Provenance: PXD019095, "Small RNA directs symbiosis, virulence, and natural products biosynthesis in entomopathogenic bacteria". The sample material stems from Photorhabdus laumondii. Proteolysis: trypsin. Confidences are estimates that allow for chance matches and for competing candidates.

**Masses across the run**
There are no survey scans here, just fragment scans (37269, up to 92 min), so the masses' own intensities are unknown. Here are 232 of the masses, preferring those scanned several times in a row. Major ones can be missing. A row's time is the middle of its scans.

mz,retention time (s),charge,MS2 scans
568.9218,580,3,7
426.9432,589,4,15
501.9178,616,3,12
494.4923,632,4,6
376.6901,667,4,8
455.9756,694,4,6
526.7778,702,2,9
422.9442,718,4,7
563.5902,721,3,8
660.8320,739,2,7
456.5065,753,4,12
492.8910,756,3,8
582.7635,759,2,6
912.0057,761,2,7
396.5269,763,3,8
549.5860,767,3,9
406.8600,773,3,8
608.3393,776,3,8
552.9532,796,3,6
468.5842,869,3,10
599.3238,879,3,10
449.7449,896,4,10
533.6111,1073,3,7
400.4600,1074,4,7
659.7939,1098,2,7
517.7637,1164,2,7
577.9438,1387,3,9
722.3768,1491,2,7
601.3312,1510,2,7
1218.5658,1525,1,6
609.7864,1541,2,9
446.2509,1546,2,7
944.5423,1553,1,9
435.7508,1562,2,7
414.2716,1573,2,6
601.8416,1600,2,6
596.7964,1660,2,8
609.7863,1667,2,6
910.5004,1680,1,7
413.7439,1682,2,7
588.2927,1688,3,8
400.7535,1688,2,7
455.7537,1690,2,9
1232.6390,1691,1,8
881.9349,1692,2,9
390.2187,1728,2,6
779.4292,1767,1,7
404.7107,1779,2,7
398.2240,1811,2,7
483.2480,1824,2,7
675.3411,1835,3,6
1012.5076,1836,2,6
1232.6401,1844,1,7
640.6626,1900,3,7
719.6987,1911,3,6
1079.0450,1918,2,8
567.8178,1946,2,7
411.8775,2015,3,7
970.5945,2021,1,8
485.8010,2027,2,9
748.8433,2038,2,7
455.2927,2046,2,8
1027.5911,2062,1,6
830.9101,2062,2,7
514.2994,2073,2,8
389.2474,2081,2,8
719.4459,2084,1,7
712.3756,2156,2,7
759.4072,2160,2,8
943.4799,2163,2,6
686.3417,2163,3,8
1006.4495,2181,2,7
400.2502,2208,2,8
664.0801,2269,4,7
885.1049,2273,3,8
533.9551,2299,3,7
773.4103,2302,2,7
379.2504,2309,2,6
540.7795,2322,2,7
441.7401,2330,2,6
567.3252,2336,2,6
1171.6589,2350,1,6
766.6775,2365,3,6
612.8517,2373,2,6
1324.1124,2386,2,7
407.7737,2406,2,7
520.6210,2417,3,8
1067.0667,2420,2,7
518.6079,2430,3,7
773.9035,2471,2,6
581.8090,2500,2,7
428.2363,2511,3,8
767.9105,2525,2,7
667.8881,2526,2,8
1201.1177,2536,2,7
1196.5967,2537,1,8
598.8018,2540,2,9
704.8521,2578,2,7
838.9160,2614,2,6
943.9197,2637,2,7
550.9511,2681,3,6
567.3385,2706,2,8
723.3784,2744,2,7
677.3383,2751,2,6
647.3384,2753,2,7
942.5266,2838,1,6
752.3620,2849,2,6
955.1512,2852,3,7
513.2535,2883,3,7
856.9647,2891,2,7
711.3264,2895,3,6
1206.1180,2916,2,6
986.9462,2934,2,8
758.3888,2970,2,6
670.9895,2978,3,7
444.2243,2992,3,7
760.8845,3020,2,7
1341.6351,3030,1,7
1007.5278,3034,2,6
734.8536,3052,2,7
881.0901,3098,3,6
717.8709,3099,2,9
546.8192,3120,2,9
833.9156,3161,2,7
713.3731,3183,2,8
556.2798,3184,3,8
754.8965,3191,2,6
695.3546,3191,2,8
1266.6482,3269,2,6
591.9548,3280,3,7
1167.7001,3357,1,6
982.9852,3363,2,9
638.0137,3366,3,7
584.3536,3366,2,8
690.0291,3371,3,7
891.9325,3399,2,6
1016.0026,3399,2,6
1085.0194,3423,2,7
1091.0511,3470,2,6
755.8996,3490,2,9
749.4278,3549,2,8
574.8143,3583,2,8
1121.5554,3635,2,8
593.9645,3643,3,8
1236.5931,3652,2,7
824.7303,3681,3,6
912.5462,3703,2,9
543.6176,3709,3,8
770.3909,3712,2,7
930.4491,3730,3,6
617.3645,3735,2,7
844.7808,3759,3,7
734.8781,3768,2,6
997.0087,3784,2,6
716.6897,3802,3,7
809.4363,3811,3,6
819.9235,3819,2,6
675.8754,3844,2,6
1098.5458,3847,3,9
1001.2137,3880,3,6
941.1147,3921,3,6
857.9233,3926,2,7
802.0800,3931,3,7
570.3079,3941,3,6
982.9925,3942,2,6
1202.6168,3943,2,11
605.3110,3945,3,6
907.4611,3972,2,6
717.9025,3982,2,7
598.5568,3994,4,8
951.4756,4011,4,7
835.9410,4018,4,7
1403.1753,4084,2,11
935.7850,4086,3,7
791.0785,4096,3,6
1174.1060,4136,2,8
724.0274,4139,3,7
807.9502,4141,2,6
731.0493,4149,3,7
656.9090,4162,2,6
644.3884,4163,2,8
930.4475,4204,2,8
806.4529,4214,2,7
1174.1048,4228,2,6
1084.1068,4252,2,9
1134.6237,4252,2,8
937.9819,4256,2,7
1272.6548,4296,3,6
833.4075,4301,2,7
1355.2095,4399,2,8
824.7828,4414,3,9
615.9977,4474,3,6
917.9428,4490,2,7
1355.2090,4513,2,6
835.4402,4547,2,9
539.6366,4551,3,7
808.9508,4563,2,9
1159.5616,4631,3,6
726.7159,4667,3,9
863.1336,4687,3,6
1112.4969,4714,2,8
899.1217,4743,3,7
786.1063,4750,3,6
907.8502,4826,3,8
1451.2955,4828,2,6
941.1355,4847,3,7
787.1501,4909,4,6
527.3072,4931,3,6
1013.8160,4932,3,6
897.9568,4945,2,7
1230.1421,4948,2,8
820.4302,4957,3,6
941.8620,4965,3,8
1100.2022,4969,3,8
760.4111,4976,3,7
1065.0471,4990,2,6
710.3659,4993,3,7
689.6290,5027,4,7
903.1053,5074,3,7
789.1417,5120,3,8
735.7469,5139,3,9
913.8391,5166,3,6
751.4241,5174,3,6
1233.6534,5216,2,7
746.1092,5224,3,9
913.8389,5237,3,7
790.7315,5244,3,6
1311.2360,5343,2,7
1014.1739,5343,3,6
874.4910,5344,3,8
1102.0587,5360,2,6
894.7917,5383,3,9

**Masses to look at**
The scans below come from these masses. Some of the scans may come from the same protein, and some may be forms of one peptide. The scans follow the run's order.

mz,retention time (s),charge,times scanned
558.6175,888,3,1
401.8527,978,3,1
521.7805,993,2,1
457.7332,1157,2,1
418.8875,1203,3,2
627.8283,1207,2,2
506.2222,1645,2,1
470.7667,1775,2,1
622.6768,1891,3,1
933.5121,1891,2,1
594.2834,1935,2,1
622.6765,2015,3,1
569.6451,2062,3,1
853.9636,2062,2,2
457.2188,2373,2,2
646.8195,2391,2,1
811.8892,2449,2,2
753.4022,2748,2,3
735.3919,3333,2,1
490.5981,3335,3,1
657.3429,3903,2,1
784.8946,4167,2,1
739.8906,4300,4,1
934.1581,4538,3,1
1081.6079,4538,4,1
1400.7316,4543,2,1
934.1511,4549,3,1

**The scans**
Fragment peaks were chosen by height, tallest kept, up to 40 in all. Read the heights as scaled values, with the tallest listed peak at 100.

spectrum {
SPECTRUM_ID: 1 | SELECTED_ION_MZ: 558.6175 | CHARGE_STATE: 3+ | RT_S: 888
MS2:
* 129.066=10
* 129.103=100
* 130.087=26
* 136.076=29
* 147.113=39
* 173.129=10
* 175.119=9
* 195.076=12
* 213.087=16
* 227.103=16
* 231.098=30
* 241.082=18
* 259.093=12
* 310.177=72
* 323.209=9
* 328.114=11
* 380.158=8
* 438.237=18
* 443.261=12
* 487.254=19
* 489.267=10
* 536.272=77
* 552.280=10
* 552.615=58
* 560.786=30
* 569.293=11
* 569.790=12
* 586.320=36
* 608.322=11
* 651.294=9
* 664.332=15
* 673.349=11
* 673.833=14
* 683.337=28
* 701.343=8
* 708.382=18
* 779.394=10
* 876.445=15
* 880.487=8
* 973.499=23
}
Leading candidate: EESLKNPPKDPEYK (high)
Identified fragments: 129.103: y1-H2O; 130.087: y1-NH3; 136.076: imm. Y; 147.113: y1; 213.087: internal DP; 227.103: internal PE; 231.098: a2; 241.082: b2-H2O; 259.093: b2; 310.177: y2; 323.209: internal PPK; 328.114: b3-H2O; 438.237: internal PPKD; 443.261: internal SLKN; 487.254: y8²⁺; 536.272: y4; 552.615: parent-H2O³⁺; 560.786: b10-H2O²⁺; 569.293: b5-H2O; 569.790: b10²⁺; 608.322: y10²⁺; 651.294: y5; 664.332: internal PPKDPE; 673.349: a6; 673.833: b12-H2O²⁺; 683.337: b6-H2O; 701.343: b6; 708.382: y12²⁺; 779.394: y6; 876.445: y7; 973.499: y8

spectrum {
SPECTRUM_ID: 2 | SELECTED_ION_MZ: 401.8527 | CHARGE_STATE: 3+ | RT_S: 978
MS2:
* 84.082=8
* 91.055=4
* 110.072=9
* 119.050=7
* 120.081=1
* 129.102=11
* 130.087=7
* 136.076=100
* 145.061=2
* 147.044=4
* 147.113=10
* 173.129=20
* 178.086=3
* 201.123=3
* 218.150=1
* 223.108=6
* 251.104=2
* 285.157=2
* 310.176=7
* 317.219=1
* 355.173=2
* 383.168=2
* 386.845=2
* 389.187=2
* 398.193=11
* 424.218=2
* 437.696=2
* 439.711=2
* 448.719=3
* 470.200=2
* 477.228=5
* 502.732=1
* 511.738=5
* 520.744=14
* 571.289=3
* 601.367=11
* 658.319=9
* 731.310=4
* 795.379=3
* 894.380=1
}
Leading candidate: YSGTHSFNYK (high)
Identified fragments: 84.082: imm. K-NH3; 110.072: imm. H; 120.081: imm. F; 129.102: y1-H2O; 130.087: y1-NH3; 136.076: imm. Y; 145.061: internal SG; 147.113: y1; 223.108: a2; 251.104: b2; 310.176: y2; 383.168: internal SGTH; 389.187: y6-H2O²⁺; 398.193: y6²⁺; 424.218: y3; 439.711: y7-H2O²⁺; 448.719: y7²⁺; 477.228: y8²⁺; 511.738: y9-H2O²⁺; 520.744: y9²⁺; 571.289: y4; 658.319: y5; 795.379: y6; 894.380: b8

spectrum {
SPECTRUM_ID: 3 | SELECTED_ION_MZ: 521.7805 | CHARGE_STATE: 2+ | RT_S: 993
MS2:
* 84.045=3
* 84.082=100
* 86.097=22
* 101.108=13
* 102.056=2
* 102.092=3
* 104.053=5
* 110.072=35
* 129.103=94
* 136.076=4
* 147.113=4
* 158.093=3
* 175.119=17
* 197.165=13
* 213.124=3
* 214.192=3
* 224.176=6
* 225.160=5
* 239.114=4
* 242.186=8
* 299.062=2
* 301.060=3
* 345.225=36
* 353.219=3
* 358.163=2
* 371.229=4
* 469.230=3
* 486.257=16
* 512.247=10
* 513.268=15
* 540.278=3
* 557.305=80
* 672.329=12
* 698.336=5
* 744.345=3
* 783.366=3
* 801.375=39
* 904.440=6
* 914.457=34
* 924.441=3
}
Leading candidate: KLEDPDGIR (high)
Identified fragments: 84.045: imm. E-H2O; 84.082: imm. K-NH3; 86.097: imm. L/I; 101.108: a1; 102.056: imm. E; 158.093: y1-NH3; 175.119: y1; 214.192: a2; 224.176: b2-H2O; 225.160: b2-NH3; 242.186: b2; 345.225: y3; 353.219: b3-H2O; 358.163: internal LED; 371.229: b3; 469.230: b4-NH3; 486.257: b4; 513.268: parent-NH3²⁺; 540.278: y5-NH3; 557.305: y5; 672.329: y6; 698.336: b6; 783.366: y7-H2O; 801.375: y7; 914.457: y8

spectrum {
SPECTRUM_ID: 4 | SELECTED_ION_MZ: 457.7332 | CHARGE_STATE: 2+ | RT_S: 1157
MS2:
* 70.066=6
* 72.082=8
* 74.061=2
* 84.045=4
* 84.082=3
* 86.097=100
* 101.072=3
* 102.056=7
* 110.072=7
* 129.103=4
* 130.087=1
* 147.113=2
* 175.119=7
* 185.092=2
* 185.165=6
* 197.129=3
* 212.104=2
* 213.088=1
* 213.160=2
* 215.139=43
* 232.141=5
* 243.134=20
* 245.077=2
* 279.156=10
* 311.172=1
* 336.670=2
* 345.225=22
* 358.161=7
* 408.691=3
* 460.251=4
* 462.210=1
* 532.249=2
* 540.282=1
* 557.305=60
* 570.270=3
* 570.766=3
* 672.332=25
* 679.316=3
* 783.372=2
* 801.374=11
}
Against scan 3, this peptide measures about 128.09 Da lighter. Shared peaks include scan 3's y1, y3, y5, y6 and y7. Shifted by that mass: that scan's b3 to 243.134 (b2 here), b4 to 358.161 (b3 here).
Leading candidate: LEDPDGIR (high)
Identified fragments: 70.066: imm. P; 84.045: imm. E-H2O; 86.097: imm. L/I; 102.056: imm. E; 175.119: y1; 185.092: internal DP-CO; 213.088: internal DP; 215.139: a2; 243.134: b2; 245.077: internal ED; 279.156: y5²⁺; 336.670: y6²⁺; 345.225: y3; 358.161: b3; 460.251: y4; 540.282: y5-NH3; 557.305: y5; 672.332: y6; 801.374: y7

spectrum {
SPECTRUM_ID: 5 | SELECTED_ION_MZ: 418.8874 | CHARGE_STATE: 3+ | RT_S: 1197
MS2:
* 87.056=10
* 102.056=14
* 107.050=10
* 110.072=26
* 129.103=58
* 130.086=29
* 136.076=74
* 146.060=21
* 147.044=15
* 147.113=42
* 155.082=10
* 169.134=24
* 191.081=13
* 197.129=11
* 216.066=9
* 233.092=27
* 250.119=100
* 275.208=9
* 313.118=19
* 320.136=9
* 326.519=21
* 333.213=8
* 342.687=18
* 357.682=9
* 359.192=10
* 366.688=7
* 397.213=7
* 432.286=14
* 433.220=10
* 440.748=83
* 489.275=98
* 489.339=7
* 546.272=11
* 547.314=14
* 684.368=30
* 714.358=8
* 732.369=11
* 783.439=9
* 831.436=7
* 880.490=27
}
Leading candidate: NYPPVHDVSVK (high)
Identified fragments: 87.056: a1; 110.072: imm. H; 129.103: y1-H2O; 130.086: y1-NH3; 136.076: imm. Y; 147.113: y1; 169.134: internal PV-CO; 197.129: internal PV; 250.119: a2; 326.519: y9³⁺; 333.213: y3; 342.687: y6²⁺; 432.286: y4; 440.748: y8²⁺; 489.275: y9²⁺; 546.272: internal PPVHD; 547.314: y5; 684.368: y6; 783.439: y7; 880.490: y8

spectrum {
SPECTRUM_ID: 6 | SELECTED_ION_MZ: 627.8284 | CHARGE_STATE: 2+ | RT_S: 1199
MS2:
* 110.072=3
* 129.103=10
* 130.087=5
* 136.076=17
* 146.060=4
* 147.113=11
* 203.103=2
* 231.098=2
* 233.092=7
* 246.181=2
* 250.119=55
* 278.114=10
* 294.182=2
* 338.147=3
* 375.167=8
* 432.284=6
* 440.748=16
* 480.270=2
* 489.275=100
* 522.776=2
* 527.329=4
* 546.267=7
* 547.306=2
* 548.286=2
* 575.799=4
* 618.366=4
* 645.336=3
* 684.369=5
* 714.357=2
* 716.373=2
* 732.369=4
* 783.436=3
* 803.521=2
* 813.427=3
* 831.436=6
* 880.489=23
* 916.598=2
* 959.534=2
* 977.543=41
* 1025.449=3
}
The same neutral mass as scan 5, at another charge and at about the same time. Recurring here: scan 5's y1, y4, y5, y6, y7, y8, y8²⁺ and y9²⁺.
Leading candidate: NYPPVHDVSVK (high)
Identified fragments: 110.072: imm. H; 129.103: y1-H2O; 130.087: y1-NH3; 136.076: imm. Y; 147.113: y1; 246.181: y2; 250.119: a2; 278.114: b2; 294.182: internal PPV; 375.167: b3; 432.284: y4; 440.748: y8²⁺; 480.270: y9-H2O²⁺; 489.275: y9²⁺; 546.267: b10-NH3²⁺; 547.306: y5; 548.286: internal PVHDV; 645.336: internal PPVHDV; 684.369: y6; 783.436: y7; 880.489: y8; 959.534: y9-H2O; 977.543: y9

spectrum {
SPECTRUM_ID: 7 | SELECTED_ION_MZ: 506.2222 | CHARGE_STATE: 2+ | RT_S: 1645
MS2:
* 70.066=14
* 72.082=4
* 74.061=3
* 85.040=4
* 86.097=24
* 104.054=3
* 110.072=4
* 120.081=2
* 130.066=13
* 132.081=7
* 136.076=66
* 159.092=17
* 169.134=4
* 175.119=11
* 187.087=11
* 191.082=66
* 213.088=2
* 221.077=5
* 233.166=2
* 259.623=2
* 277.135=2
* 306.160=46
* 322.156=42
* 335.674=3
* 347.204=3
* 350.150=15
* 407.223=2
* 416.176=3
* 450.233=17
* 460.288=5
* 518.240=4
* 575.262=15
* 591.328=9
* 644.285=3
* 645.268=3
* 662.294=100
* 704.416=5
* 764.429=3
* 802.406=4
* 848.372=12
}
Leading candidate: YWSGPDMR (high)
Identified fragments: 70.066: imm. P; 104.054: imm. M; 136.076: imm. Y; 159.092: imm. W; 175.119: y1; 213.088: internal PD; 259.623: y4²⁺; 306.160: y2; 322.156: a2; 350.150: b2; 416.176: y7-NH3²⁺; 518.240: y4; 575.262: y5; 644.285: y6-H2O; 645.268: y6-NH3; 662.294: y6; 848.372: y7
Further peaks fit a co-eluting peptide: LHHQTPVIMLTAR, 3+, precursor 506.29. Ions: 347.204: y3; 460.288: y4; 591.328: y5; 704.416: y6

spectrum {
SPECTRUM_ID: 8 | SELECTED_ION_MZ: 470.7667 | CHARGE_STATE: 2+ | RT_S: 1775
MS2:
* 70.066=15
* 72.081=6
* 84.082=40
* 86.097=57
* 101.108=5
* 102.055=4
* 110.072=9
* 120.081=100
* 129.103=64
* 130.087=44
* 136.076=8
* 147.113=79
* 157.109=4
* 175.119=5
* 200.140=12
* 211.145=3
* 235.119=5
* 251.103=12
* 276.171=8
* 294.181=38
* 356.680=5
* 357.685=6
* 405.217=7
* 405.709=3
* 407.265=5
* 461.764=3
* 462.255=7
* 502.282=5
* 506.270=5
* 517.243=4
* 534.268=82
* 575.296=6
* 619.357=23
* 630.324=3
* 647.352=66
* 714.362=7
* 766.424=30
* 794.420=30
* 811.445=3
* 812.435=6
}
Leading candidate: RTFEIFK (high)
Identified fragments: 84.082: imm. K-NH3; 86.097: imm. L/I; 101.108: imm. K; 102.055: imm. E; 120.081: imm. F; 129.103: y1-H2O; 130.087: y1-NH3; 147.113: y1; 276.171: y2-H2O; 294.181: y2; 407.265: y3; 461.764: parent-H2O²⁺; 462.255: parent-NH3²⁺; 506.270: a4; 517.243: b4-NH3; 534.268: b4; 619.357: a5; 630.324: b5-NH3; 647.352: b5; 766.424: a6; 794.420: b6

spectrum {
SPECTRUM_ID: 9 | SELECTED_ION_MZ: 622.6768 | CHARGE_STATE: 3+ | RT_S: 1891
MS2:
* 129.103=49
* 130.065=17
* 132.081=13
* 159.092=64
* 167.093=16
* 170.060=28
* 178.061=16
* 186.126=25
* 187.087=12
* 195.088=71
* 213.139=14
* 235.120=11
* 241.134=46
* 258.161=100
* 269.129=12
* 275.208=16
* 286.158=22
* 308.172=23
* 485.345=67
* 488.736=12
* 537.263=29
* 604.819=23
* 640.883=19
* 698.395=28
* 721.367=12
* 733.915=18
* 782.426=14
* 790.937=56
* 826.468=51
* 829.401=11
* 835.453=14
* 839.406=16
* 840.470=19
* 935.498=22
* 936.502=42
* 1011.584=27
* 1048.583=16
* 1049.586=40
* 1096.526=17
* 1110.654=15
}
Leading candidate: WVNAN[+0.9840]GIVGKPEDPLKK (high)
Identified fragments: 129.103: y1-H2O; 159.092: imm. W; 186.126: internal GK; 258.161: a2; 275.208: y2; 286.158: b2; 485.345: y4; 640.883: y12²⁺; 698.395: y13²⁺; 733.915: y14²⁺; 782.426: y15-NH3²⁺; 790.937: y15²⁺; 826.468: y7; 840.470: y16²⁺; 1011.584: y9; 1110.654: y10

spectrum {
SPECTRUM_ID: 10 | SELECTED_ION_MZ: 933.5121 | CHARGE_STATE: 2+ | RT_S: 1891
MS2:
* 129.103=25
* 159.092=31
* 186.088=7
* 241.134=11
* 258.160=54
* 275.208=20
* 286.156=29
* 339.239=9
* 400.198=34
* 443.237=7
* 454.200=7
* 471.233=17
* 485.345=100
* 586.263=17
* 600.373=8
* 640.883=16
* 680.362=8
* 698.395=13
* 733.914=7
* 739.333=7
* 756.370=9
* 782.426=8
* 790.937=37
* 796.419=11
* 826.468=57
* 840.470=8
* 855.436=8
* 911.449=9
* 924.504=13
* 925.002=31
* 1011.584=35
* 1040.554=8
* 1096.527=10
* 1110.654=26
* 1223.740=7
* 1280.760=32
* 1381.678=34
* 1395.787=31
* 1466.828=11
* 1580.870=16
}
Same neutral mass as scan 9, in a different charge state and at about the same time. Shared peaks include scan 9's y7, y9, y10, y12²⁺, y13²⁺, y14²⁺, y15²⁺ and y16²⁺.
Leading candidate: WVNAN[+0.9840]GIVGKPEDPLKK (high)
Identified fragments: 129.103: y1-H2O; 159.092: imm. W; 186.088: internal NA; 258.160: a2; 275.208: y2; 286.156: b2; 339.239: internal PLK; 400.198: b3; 443.237: a4; 471.233: b4; 485.345: y4; 586.263: b5; 600.373: y5; 640.883: y12²⁺; 680.362: internal PEDPLK; 698.395: y13²⁺; 733.914: y14²⁺; 756.370: b7; 782.426: y15-NH3²⁺; 790.937: y15²⁺; 796.419: b15²⁺; 826.468: y7; 840.470: y16²⁺; 855.436: b8; 924.504: parent-H2O²⁺; 925.002: parent-NH3²⁺; 1011.584: y9; 1040.554: b10; 1110.654: y10; 1223.740: y11; 1280.760: y12; 1381.678: b13; 1395.787: y13; 1466.828: y14; 1580.870: y15

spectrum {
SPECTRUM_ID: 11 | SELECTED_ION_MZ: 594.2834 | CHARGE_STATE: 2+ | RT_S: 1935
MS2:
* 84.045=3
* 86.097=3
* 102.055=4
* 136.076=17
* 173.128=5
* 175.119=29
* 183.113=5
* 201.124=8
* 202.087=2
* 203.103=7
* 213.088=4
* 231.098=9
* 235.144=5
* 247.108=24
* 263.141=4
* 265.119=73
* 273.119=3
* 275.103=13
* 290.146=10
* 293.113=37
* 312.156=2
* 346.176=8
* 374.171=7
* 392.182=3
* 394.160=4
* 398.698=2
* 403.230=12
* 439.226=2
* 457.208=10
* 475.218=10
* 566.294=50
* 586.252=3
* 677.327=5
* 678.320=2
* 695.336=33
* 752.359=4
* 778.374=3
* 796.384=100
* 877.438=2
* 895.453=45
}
Leading candidate: EYVTEYIDR (high)
Identified fragments: 84.045: imm. E-H2O; 86.097: imm. L/I; 102.055: a1; 136.076: imm. Y; 173.128: internal VT-CO; 175.119: y1; 183.113: internal VT-H2O; 201.124: internal VT; 203.103: internal TE-CO; 213.088: internal TE-H2O; 231.098: internal TE; 235.144: internal YV-CO; 263.141: internal YV; 265.119: a2; 273.119: y2-NH3; 275.103: b2-H2O; 290.146: y2; 293.113: b2; 374.171: b3-H2O; 392.182: b3; 394.160: internal TEY; 398.698: y6²⁺; 403.230: y3; 439.226: y7-H2O²⁺; 475.218: b4-H2O; 566.294: y4; 677.327: y5-H2O; 678.320: y5-H2O M+1; 695.336: y5; 778.374: y6-H2O; 796.384: y6; 877.438: y7-H2O; 895.453: y7

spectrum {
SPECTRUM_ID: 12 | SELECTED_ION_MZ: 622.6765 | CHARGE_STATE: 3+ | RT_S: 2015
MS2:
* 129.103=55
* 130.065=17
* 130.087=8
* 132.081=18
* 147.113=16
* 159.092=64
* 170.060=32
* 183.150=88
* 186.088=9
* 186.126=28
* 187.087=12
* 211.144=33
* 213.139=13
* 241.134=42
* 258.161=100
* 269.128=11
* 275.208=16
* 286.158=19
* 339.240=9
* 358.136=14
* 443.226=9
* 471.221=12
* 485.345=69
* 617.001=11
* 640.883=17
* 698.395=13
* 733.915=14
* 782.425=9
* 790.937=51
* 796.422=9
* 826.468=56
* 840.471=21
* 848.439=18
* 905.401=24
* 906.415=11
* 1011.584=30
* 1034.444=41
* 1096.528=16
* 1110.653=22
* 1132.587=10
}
The same precursor as scan 9, but 2 min later. The peaks in common include that scan's y7, y9, y10, y12²⁺, y13²⁺, y14²⁺, y15²⁺ and y16²⁺.
Leading candidate: WVNAN[+0.9840]GIVGKPEDPLKK (high)
Identified fragments: 129.103: y1-H2O; 130.087: y1-NH3; 147.113: y1; 159.092: imm. W; 183.150: internal PL-CO; 186.088: internal NA; 186.126: internal GK; 211.144: internal PL; 258.161: a2; 275.208: y2; 286.158: b2; 339.240: internal PLK; 358.136: internal NAN[+0.9840]G; 485.345: y4; 617.001: parent-NH3³⁺; 640.883: y12²⁺; 698.395: y13²⁺; 733.915: y14²⁺; 782.425: y15-NH3²⁺; 790.937: y15²⁺; 826.468: y7; 840.471: y16²⁺; 1011.584: y9; 1110.653: y10

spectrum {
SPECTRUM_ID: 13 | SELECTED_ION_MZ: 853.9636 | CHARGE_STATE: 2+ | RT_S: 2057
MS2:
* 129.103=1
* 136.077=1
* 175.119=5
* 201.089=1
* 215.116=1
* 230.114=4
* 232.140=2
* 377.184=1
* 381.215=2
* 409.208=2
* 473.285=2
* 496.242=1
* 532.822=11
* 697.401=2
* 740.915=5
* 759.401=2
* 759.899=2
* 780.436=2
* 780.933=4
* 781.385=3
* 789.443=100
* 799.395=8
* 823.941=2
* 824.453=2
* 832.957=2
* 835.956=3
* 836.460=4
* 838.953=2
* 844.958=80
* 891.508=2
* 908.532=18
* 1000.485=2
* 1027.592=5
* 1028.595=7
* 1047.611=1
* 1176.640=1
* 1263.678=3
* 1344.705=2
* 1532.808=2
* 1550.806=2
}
Leading candidate: EPSLSERPPQIGAIGR (high)
Identified fragments: 175.119: y1; 215.116: y2-NH3; 232.140: y2; 409.208: b4-H2O; 473.285: y5; 496.242: b5-H2O; 532.822: y10²⁺; 697.401: y13²⁺; 740.915: y14²⁺; 780.436: y15-H2O²⁺; 780.933: y15-NH3²⁺; 781.385: b7-H2O; 789.443: y15²⁺; 799.395: b7; 844.958: parent-H2O²⁺; 891.508: y9-NH3; 908.532: y9; 1047.611: y10-NH3; 1176.640: y11-NH3; 1263.678: y12-NH3; 1344.705: b13-H2O; 1532.808: b15

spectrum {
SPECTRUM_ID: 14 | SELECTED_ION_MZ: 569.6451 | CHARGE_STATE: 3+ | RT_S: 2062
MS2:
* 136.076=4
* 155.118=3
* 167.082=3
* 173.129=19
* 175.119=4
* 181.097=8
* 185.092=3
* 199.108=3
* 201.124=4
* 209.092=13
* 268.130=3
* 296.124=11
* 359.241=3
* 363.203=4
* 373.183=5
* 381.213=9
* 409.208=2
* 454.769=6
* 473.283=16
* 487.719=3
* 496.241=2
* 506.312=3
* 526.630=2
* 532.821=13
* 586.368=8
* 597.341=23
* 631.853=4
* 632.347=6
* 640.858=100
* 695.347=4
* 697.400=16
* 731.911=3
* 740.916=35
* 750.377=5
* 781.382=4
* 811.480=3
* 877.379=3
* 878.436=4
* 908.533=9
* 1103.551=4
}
Same neutral mass as scan 13, at another charge and at about the same time. Recurring here: scan 13's y1, y5, y9, y10²⁺, y13²⁺ and y14²⁺.
Leading candidate: EPSLSERPPQIGAIGR (high)
Identified fragments: 167.082: internal PS-H2O; 173.129: internal SL-CO; 175.119: y1; 185.092: internal PS; 199.108: a2; 201.124: internal SL; 209.092: b2-H2O; 296.124: b3-H2O; 373.183: internal SER; 409.208: b4-H2O; 454.769: y9²⁺; 473.283: y5; 496.241: b5-H2O; 526.630: y15³⁺; 532.821: y10²⁺; 586.368: y6; 597.341: y11²⁺; 631.853: y12-H2O²⁺; 632.347: y12-NH3²⁺; 640.858: y12²⁺; 697.400: y13²⁺; 731.911: y14-H2O²⁺; 740.916: y14²⁺; 781.382: b7-H2O; 811.480: y8; 878.436: b8-H2O; 908.533: y9; 1103.551: b10-H2O

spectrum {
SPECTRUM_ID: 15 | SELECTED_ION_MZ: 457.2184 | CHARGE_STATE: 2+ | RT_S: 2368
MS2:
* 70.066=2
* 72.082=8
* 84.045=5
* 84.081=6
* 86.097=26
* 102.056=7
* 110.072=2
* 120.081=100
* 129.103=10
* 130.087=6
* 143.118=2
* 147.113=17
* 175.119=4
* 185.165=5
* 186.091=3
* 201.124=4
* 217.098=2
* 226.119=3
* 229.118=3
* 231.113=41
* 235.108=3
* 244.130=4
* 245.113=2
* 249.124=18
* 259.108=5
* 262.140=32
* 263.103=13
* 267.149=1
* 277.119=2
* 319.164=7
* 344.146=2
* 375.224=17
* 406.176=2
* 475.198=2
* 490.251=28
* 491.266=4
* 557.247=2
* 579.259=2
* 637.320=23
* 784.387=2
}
Leading candidate: EFFDIDK (high)
Identified fragments: 84.045: imm. E-H2O; 84.081: imm. K-NH3; 86.097: imm. L/I; 102.056: a1; 120.081: imm. F; 129.103: y1-H2O; 130.087: y1-NH3; 147.113: y1; 201.124: internal DI-CO; 229.118: internal DI; 235.108: internal FD-CO; 244.130: y2-H2O; 245.113: y2-NH3; 249.124: a2; 259.108: b2-H2O; 262.140: y2; 263.103: internal FD; 277.119: b2; 319.164: y5²⁺; 344.146: internal DID; 375.224: y3; 406.176: b3-H2O; 490.251: y4; 637.320: y5; 784.387: y6

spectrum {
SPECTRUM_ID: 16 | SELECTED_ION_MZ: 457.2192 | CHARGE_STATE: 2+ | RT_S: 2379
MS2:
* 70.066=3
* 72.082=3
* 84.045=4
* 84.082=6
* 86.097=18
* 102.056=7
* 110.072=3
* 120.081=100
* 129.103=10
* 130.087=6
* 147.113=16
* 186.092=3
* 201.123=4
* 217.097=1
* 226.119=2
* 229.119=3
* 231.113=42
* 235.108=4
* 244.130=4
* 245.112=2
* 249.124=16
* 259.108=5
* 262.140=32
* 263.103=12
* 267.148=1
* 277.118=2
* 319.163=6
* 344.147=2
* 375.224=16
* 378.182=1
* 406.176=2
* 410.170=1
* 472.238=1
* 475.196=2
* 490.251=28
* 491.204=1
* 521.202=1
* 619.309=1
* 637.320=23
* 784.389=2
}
The same precursor as scan 15 and at about the same time. Shared peaks include scan 15's b2, y1, y2, y3, y4, y5, y5²⁺ and y6.
Leading candidate: EFFDIDK (high)
Identified fragments: 84.045: imm. E-H2O; 84.082: imm. K-NH3; 86.097: imm. L/I; 102.056: a1; 120.081: imm. F; 129.103: y1-H2O; 130.087: y1-NH3; 147.113: y1; 201.123: internal DI-CO; 229.119: internal DI; 235.108: internal FD-CO; 244.130: y2-H2O; 245.112: y2-NH3; 249.124: a2; 259.108: b2-H2O; 262.140: y2; 263.103: internal FD; 277.118: b2; 319.163: y5²⁺; 344.147: internal DID; 375.224: y3; 406.176: b3-H2O; 410.170: internal FFD; 472.238: y4-H2O; 490.251: y4; 521.202: b4-H2O; 619.309: y5-H2O; 637.320: y5; 784.389: y6

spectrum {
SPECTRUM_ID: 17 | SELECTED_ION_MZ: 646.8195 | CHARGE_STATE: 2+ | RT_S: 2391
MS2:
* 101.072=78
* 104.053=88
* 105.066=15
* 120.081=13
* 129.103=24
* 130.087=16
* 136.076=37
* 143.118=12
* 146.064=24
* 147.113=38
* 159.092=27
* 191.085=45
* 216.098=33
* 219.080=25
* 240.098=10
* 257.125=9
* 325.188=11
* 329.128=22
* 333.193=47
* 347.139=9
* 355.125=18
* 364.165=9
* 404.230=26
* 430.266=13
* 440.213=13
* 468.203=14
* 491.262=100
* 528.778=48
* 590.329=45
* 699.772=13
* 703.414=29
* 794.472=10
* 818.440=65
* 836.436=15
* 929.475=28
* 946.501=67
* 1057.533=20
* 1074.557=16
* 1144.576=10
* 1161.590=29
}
Leading candidate: MSQQDLVSAWK (high)
Identified fragments: 101.072: imm. Q; 104.053: imm. M; 129.103: y1-H2O; 130.087: y1-NH3; 147.113: y1; 159.092: imm. W; 191.085: a2; 216.098: internal SQ; 219.080: b2; 257.125: internal QQ; 329.128: b3-H2O; 333.193: y2; 347.139: b3; 404.230: y3; 491.262: y4; 528.778: y9-H2O²⁺; 590.329: y5; 703.414: y6; 818.440: y7; 929.475: y8-NH3; 946.501: y8; 1057.533: y9-NH3; 1074.557: y9; 1161.590: y10

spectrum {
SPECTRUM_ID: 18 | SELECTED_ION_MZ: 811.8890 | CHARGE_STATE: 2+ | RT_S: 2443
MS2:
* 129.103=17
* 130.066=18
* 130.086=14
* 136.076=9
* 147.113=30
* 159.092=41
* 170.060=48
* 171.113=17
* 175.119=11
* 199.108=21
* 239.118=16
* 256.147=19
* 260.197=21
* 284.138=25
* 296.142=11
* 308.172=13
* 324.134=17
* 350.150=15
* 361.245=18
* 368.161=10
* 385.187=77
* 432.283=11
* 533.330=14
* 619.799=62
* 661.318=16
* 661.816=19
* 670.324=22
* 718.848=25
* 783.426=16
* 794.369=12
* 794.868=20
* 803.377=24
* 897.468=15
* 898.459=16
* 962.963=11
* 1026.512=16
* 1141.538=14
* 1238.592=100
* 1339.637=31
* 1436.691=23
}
Leading candidate: WPTPDENSYTATLK (high)
Identified fragments: 129.103: y1-H2O; 130.086: y1-NH3; 136.076: imm. Y; 147.113: y1; 159.092: imm. W; 171.113: internal PT-CO; 199.108: internal PT; 256.147: a2; 260.197: y2; 284.138: b2; 361.245: y3; 385.187: b3; 432.283: y4; 533.330: y5; 619.799: y11²⁺; 661.318: y12-H2O²⁺; 661.816: y12-NH3²⁺; 670.324: y12²⁺; 718.848: y13²⁺; 783.426: y7; 803.377: parent-NH3²⁺; 897.468: y8; 898.459: y8 M+1; 1026.512: y9; 1141.538: y10; 1238.592: y11; 1339.637: y12; 1436.691: y13

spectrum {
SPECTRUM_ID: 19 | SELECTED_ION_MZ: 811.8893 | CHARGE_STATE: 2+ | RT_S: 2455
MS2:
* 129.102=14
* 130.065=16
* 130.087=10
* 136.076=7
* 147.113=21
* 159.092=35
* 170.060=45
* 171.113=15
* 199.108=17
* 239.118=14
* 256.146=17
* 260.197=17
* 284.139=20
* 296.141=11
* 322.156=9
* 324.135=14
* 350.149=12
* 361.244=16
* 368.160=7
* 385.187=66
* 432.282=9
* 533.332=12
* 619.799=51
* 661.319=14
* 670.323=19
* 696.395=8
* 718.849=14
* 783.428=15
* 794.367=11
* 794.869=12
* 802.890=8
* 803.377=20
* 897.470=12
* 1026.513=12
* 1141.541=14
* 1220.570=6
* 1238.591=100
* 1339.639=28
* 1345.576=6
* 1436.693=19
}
The same precursor as scan 18 and at about the same time. Shared peaks include that scan's y9, y10, y11, y11²⁺, y12, y12²⁺, y13 and y13²⁺.
Leading candidate: WPTPDENSYTATLK (high)
Identified fragments: 129.102: y1-H2O; 130.087: y1-NH3; 136.076: imm. Y; 147.113: y1; 159.092: imm. W; 171.113: internal PT-CO; 199.108: internal PT; 256.146: a2; 260.197: y2; 284.139: b2; 361.244: y3; 385.187: b3; 432.282: y4; 533.332: y5; 619.799: y11²⁺; 661.319: y12-H2O²⁺; 670.323: y12²⁺; 696.395: y6; 718.849: y13²⁺; 783.428: y7; 802.890: parent-H2O²⁺; 803.377: parent-NH3²⁺; 897.470: y8; 1026.513: y9; 1141.541: y10; 1220.570: y11-H2O; 1238.591: y11; 1339.639: y12; 1345.576: b12-H2O; 1436.693: y13

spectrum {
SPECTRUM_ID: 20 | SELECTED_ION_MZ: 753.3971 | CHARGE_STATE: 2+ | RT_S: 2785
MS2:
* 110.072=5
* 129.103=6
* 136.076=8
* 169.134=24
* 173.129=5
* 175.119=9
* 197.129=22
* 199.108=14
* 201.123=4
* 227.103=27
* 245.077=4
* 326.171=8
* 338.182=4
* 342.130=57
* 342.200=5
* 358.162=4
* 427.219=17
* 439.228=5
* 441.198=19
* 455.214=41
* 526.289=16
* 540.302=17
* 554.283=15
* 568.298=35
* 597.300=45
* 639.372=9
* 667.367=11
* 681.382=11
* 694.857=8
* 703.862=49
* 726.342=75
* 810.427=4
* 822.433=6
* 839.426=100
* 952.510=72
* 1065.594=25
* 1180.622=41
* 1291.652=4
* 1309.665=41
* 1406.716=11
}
Leading candidate: VPEDLLIEGTTYR (high)
Identified fragments: 136.076: imm. Y; 169.134: a2; 175.119: y1; 197.129: b2; 199.108: internal PE-CO; 227.103: internal PE; 245.077: internal ED; 326.171: b3; 338.182: y2; 342.130: internal PED; 342.200: internal DLL; 358.162: internal EDL; 439.228: y3; 441.198: b4; 455.214: internal PEDL; 526.289: a5; 554.283: b5; 568.298: internal PEDLL; 597.300: y5; 639.372: a6; 667.367: b6; 681.382: internal PEDLLI; 694.857: y12-H2O²⁺; 703.862: y12²⁺; 726.342: y6; 839.426: y7; 952.510: y8; 1065.594: y9; 1180.622: y10; 1291.652: y11-H2O; 1309.665: y11; 1406.716: y12

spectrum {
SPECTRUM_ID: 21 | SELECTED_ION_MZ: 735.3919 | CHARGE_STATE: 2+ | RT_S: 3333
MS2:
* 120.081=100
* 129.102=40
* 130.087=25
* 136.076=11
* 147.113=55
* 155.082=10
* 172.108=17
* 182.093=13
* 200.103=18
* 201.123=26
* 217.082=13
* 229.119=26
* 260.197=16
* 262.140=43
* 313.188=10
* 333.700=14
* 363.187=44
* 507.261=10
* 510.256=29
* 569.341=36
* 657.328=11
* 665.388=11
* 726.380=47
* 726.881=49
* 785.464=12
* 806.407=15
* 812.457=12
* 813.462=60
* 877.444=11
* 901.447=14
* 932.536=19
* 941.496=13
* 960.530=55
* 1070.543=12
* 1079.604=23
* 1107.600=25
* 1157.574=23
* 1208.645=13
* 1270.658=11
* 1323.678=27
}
Leading candidate: RIEVAPFFFTDK (high)
Identified fragments: 120.081: imm. F; 129.102: y1-H2O; 130.087: y1-NH3; 147.113: y1; 201.123: internal EV-CO; 217.082: internal TD; 229.119: internal EV; 262.140: y2; 333.700: b6²⁺; 363.187: y3; 510.256: y4; 569.341: b5; 657.328: y5; 726.881: parent-NH3²⁺; 785.464: a7; 813.462: b7; 901.447: y7; 932.536: a8; 960.530: b8; 1079.604: a9; 1107.600: b9; 1208.645: b10; 1323.678: b11
Further peaks fit a co-eluting peptide: QALSEEFYLELK, 2+, precursor 735.38. Ions: 200.103: b2; 260.197: y2; 313.188: b3; 665.388: y5; 812.457: y6; 941.496: y7; 1070.543: y8; 1157.574: y9; 1270.658: y10

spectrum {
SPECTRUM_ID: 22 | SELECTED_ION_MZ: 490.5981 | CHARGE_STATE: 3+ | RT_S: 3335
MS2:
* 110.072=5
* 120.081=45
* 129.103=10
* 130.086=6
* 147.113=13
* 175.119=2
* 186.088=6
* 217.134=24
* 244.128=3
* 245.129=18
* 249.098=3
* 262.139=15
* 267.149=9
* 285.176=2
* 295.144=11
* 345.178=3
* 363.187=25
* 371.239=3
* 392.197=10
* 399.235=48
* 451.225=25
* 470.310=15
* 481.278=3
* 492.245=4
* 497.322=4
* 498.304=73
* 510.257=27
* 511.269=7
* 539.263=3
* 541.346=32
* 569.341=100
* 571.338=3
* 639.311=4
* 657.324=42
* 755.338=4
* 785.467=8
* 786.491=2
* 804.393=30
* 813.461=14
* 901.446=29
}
The same neutral mass as scan 21, at another charge and at about the same time. Recurring here: that scan's b5, b7, y1, y2, y3, y4, y5 and y7.
Leading candidate: RIEVAPFFFTDK (high)
Identified fragments: 120.081: imm. F; 129.103: y1-H2O; 130.086: y1-NH3; 147.113: y1; 217.134: internal PF-CO; 244.128: y2-H2O; 245.129: internal PF; 262.139: y2; 267.149: internal FF-CO; 285.176: b5²⁺; 295.144: internal FF; 345.178: y3-H2O; 363.187: y3; 371.239: a3; 392.197: internal PFF; 399.235: b3; 451.225: y7²⁺; 470.310: a4; 481.278: b4-NH3; 492.245: y4-H2O; 498.304: b4; 510.257: y4; 539.263: internal PFFF; 541.346: a5; 569.341: b5; 639.311: y5-H2O; 657.324: y5; 755.338: internal PFFFTD; 785.467: a7; 804.393: y6; 813.461: b7; 901.446: y7

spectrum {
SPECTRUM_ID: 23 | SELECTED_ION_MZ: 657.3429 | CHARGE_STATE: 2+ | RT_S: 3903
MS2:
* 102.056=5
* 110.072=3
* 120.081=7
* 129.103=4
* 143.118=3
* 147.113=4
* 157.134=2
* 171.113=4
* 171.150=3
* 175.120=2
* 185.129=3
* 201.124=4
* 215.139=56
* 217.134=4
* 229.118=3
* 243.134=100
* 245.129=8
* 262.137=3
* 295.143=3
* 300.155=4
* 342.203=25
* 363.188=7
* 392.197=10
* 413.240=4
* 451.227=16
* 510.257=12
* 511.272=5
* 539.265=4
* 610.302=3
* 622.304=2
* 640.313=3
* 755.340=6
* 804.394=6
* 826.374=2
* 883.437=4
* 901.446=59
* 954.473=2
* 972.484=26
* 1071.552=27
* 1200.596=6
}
Compared with scan 21, the neutral mass is about 156.10 Da lighter. Recurring here: that scan's y1, y2, y3, y4 and y7. Moved by the same mass: that scan's b5 to 413.240 (b4 here).
Leading candidate: IEVAPFFFTDK (high)
Identified fragments: 102.056: imm. E; 120.081: imm. F; 129.103: y1-H2O; 143.118: internal VA-CO; 147.113: y1; 171.113: internal VA; 201.124: internal EV-CO; 215.139: a2; 217.134: internal PF-CO; 229.118: internal EV; 243.134: b2; 245.129: internal PF; 262.137: y2; 295.143: internal FF; 300.155: internal EVA; 342.203: b3; 363.188: y3; 392.197: internal PFF; 413.240: b4; 451.227: y7²⁺; 510.257: y4; 539.265: internal PFFF; 640.313: internal PFFFT; 755.340: internal PFFFTD; 804.394: y6; 883.437: y7-H2O; 901.446: y7; 954.473: y8-H2O; 972.484: y8; 1071.552: y9; 1200.596: y10

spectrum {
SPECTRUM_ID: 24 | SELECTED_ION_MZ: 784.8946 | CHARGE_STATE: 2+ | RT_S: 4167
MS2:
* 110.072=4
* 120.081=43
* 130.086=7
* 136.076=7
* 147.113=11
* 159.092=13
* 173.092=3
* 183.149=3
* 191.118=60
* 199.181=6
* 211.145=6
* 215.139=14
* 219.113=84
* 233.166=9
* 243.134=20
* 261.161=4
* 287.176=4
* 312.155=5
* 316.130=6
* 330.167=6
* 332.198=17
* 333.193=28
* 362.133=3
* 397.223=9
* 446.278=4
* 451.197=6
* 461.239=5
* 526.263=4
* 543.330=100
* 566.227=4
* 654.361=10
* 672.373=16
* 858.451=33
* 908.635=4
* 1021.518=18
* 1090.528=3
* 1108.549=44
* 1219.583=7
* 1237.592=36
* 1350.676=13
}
Leading candidate: AFIESYWEPLWK (high)
Identified fragments: 120.081: imm. F; 130.086: y1-NH3; 136.076: imm. Y; 147.113: y1; 159.092: imm. W; 183.149: internal PL-CO; 191.118: a2; 211.145: internal PL; 215.139: internal IE-CO; 219.113: b2; 233.166: internal FI-CO; 243.134: internal IE; 261.161: internal FI; 312.155: internal IES-H2O; 316.130: internal WE; 330.167: internal IES; 332.198: b3; 333.193: y2; 397.223: internal PLW; 446.278: y3; 461.239: b4; 526.263: internal WEPL; 543.330: y4; 566.227: internal ESYW; 654.361: y5-H2O; 672.373: y5; 858.451: y6; 1021.518: y7; 1108.549: y8; 1219.583: y9-H2O; 1237.592: y9; 1350.676: y10

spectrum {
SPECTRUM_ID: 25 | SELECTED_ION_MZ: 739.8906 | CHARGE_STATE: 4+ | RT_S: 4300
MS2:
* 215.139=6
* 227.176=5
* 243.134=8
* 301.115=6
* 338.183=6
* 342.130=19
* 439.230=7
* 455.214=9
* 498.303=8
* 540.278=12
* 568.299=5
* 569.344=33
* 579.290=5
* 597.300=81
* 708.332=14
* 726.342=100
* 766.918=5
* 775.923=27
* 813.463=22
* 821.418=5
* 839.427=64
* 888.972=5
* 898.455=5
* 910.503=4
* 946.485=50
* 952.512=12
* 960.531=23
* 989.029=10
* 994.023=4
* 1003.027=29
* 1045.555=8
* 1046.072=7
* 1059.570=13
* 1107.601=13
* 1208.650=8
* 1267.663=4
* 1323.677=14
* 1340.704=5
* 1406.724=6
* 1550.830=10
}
Against scan 20, this peptide measures about 1450.75 Da heavier. The peaks in common include scan 20's y2, y3, y5, y6, y7, y8 and y12.
Leading candidate: RIEVAPFFFTDKVPEDLLIEGTTYR (high)
Identified fragments: 215.139: internal IE-CO; 227.176: internal LL; 243.134: internal IE; 338.183: y2; 342.130: internal PED; 439.230: y3; 455.214: internal PEDL; 498.303: b4; 540.278: y4; 568.299: internal PEDLL; 569.344: b5; 579.290: y5-H2O; 597.300: y5; 708.332: y6-H2O; 726.342: y6; 766.918: b13-H2O²⁺; 775.923: b13²⁺; 813.463: b7; 821.418: y7-H2O; 839.427: y7; 888.972: b15²⁺; 946.485: b16²⁺; 952.512: y8; 960.531: b8; 994.023: b17-H2O²⁺; 1003.027: b17²⁺; 1059.570: b18²⁺; 1107.601: b9; 1208.650: b10; 1323.677: b11; 1406.724: y12; 1550.830: b13

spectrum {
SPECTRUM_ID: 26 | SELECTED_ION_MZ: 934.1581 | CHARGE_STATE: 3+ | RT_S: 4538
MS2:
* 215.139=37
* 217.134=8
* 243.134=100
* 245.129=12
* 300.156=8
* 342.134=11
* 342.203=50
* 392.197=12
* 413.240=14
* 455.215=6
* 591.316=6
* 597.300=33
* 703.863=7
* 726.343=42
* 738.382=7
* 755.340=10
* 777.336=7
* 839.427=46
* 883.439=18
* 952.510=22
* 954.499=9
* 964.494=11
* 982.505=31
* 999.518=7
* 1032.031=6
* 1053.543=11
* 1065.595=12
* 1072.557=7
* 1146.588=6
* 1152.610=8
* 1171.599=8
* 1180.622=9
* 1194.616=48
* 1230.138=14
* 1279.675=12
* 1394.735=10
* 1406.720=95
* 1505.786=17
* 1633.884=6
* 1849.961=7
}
Against scan 25, this peptide measures about 156.08 Da lighter. Shared peaks include scan 25's y5, y6, y7, y8 and y12. Moved by the same mass: that scan's b13 to 1394.735 (b12 here).
Leading candidate: IEVAPFFFTDKVPEDLLIEGTTYR (high)
Identified fragments: 215.139: a2; 217.134: internal PF-CO; 243.134: b2; 245.129: internal PF; 300.156: internal EVA; 342.134: internal PED; 342.203: b3; 392.197: internal PFF; 413.240: b4; 455.215: internal PEDL; 597.300: y5; 703.863: y12²⁺; 726.343: y6; 755.340: internal PFFFTD; 839.427: y7; 952.510: y8; 1065.595: y9; 1072.557: y18²⁺; 1180.622: y10; 1194.616: y20²⁺; 1230.138: y21²⁺; 1279.675: y22²⁺; 1394.735: b12; 1406.720: y12; 1505.786: y13; 1633.884: y14; 1849.961: y16

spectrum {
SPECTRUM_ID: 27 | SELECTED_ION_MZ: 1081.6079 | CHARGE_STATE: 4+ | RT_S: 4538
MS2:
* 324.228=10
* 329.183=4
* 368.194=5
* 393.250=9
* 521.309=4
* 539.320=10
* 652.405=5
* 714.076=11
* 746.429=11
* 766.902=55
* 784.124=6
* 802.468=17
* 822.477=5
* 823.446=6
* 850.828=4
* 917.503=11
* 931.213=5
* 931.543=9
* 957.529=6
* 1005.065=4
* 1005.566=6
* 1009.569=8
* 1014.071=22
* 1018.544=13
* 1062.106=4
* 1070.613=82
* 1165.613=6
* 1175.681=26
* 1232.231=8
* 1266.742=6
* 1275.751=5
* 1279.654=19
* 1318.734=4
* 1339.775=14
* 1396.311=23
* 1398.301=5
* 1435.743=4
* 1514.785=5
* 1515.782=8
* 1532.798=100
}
Leading candidate: unidentified

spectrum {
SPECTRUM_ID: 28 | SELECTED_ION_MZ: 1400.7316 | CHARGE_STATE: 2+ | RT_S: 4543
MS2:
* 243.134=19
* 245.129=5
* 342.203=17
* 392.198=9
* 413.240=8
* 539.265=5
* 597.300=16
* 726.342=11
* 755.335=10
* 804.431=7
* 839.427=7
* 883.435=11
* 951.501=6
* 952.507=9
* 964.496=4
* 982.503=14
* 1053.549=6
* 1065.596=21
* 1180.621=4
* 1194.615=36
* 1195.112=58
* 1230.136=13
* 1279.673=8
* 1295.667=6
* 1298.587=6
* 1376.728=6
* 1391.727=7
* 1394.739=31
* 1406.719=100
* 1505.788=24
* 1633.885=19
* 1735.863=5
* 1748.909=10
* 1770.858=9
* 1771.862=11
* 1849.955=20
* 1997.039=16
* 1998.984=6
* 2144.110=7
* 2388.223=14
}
The same neutral mass as scan 26, at another charge and at about the same time. The peaks in common include that scan's y10, y12, y13, y14, y16, y20²⁺, y21²⁺ and y22²⁺.
Leading candidate: IEVAPFFFTDKVPEDLLIEGTTYR (high)
Identified fragments: 243.134: b2; 245.129: internal PF; 342.203: b3; 392.198: internal PFF; 413.240: b4; 539.265: internal PFFF; 597.300: y5; 726.342: y6; 755.335: internal PFFFTD; 804.431: b7; 839.427: y7; 951.501: b8; 952.507: y8; 1065.596: y9; 1180.621: y10; 1194.615: y20²⁺; 1195.112: y20²⁺ M+1; 1230.136: y21²⁺; 1279.673: y22²⁺; 1295.667: b11; 1376.728: b12-H2O; 1391.727: parent-H2O²⁺; 1394.739: b12; 1406.719: y12; 1505.788: y13; 1633.885: y14; 1735.863: b15; 1748.909: y15; 1849.955: y16; 1997.039: y17; 2144.110: y18; 2388.223: y20

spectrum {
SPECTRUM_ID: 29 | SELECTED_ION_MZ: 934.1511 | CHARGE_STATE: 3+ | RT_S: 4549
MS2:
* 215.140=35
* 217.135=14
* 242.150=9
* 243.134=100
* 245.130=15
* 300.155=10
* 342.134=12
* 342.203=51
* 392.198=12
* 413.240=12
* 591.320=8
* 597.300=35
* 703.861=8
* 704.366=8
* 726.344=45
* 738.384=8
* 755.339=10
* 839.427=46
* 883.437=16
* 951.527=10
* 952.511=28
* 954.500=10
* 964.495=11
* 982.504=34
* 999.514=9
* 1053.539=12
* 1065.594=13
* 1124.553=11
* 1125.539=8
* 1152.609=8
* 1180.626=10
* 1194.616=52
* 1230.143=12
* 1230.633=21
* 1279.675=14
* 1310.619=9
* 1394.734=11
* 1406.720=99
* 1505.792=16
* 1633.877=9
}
Same neutral mass as scan 28, at another charge and at about the same time. The peaks in common include scan 28's y9, y10, y12, y13, y14, y20²⁺, y21²⁺ and y22²⁺.
Leading candidate: IEVAPFFFTDKVPEDLLIEGTTYR (high)
Identified fragments: 215.140: a2; 217.135: internal PF-CO; 243.134: b2; 245.130: internal PF; 300.155: internal EVA; 342.134: internal PED; 342.203: b3; 392.198: internal PFF; 413.240: b4; 597.300: y5; 703.861: y12²⁺; 704.366: y12²⁺ M+1; 726.344: y6; 755.339: internal PFFFTD; 839.427: y7; 952.511: y8; 1065.594: y9; 1180.626: y10; 1194.616: y20²⁺; 1230.143: y21²⁺; 1230.633: y21²⁺ M+1; 1279.675: y22²⁺; 1394.734: b12; 1406.720: y12; 1505.792: y13; 1633.877: y14

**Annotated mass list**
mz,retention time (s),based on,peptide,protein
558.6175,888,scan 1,EESLKNPPKDPEYK,Phospholipase (A0A6L9JGH1)
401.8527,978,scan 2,YSGTHSFNYK,Phospholipase (A0A6L9JGH1)
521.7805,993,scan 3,KLEDPDGIR,Phospholipase (A0A6L9JGH1)
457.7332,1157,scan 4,LEDPDGIR,Phospholipase (A0A6L9JGH1)
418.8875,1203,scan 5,NYPPVHDVSVK,Phospholipase (A0A6L9JGH1)
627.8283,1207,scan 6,NYPPVHDVSVK,Phospholipase (A0A6L9JGH1)
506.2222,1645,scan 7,YWSGPDMR,Phospholipase (A0A6L9JGH1)
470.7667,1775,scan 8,RTFEIFK,Phospholipase (A0A6L9JGH1)
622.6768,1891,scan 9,WVNAN[+0.9840]GIVGKPEDPLKK,Phospholipase (A0A6L9JGH1)
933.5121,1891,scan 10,WVNAN[+0.9840]GIVGKPEDPLKK,Phospholipase (A0A6L9JGH1)
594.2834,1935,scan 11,EYVTEYIDR,Phospholipase (A0A6L9JGH1)
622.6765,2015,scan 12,WVNAN[+0.9840]GIVGKPEDPLKK,Phospholipase (A0A6L9JGH1)
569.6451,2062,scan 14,EPSLSERPPQIGAIGR,Phospholipase (A0A6L9JGH1)
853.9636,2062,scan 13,EPSLSERPPQIGAIGR,Phospholipase (A0A6L9JGH1)
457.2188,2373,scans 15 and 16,EFFDIDK,Phospholipase (A0A6L9JGH1)
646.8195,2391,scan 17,MSQQDLVSAWK,Phospholipase (A0A6L9JGH1)
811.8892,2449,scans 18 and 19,WPTPDENSYTATLK,Phospholipase (A0A6L9JGH1)
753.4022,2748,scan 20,VPEDLLIEGTTYR,Phospholipase (A0A6L9JGH1)
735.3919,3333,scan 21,RIEVAPFFFTDK,Phospholipase (A0A6L9JGH1)
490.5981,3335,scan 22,RIEVAPFFFTDK,Phospholipase (A0A6L9JGH1)
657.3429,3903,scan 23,IEVAPFFFTDK,Phospholipase (A0A6L9JGH1)
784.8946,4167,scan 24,AFIESYWEPLWK,Phospholipase (A0A6L9JGH1)
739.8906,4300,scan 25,RIEVAPFFFTDKVPEDLLIEGTTYR,Phospholipase (A0A6L9JGH1)
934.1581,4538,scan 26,IEVAPFFFTDKVPEDLLIEGTTYR,Phospholipase (A0A6L9JGH1)
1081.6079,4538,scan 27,no label,-
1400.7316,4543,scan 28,IEVAPFFFTDKVPEDLLIEGTTYR,Phospholipase (A0A6L9JGH1)
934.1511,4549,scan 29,IEVAPFFFTDKVPEDLLIEGTTYR,Phospholipase (A0A6L9JGH1)

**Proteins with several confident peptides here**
- Scans 1, 2, 3, 4, 5, 6, 7, 8, 9, 10, 11, 12, 13, 14, 15, 16, 17, 18, 19, 20, 21, 22, 23, 24, 25, 26, 28 and 29: 19 peptides of Phospholipase (GPY51_04505, A0A6L9JGH1). These scans cover residues 214-224, 251-257, 260-285, 288-301, 312-319, 343-353, 403-409, 421-429, 435-489 and 550-571 of its 573 residues.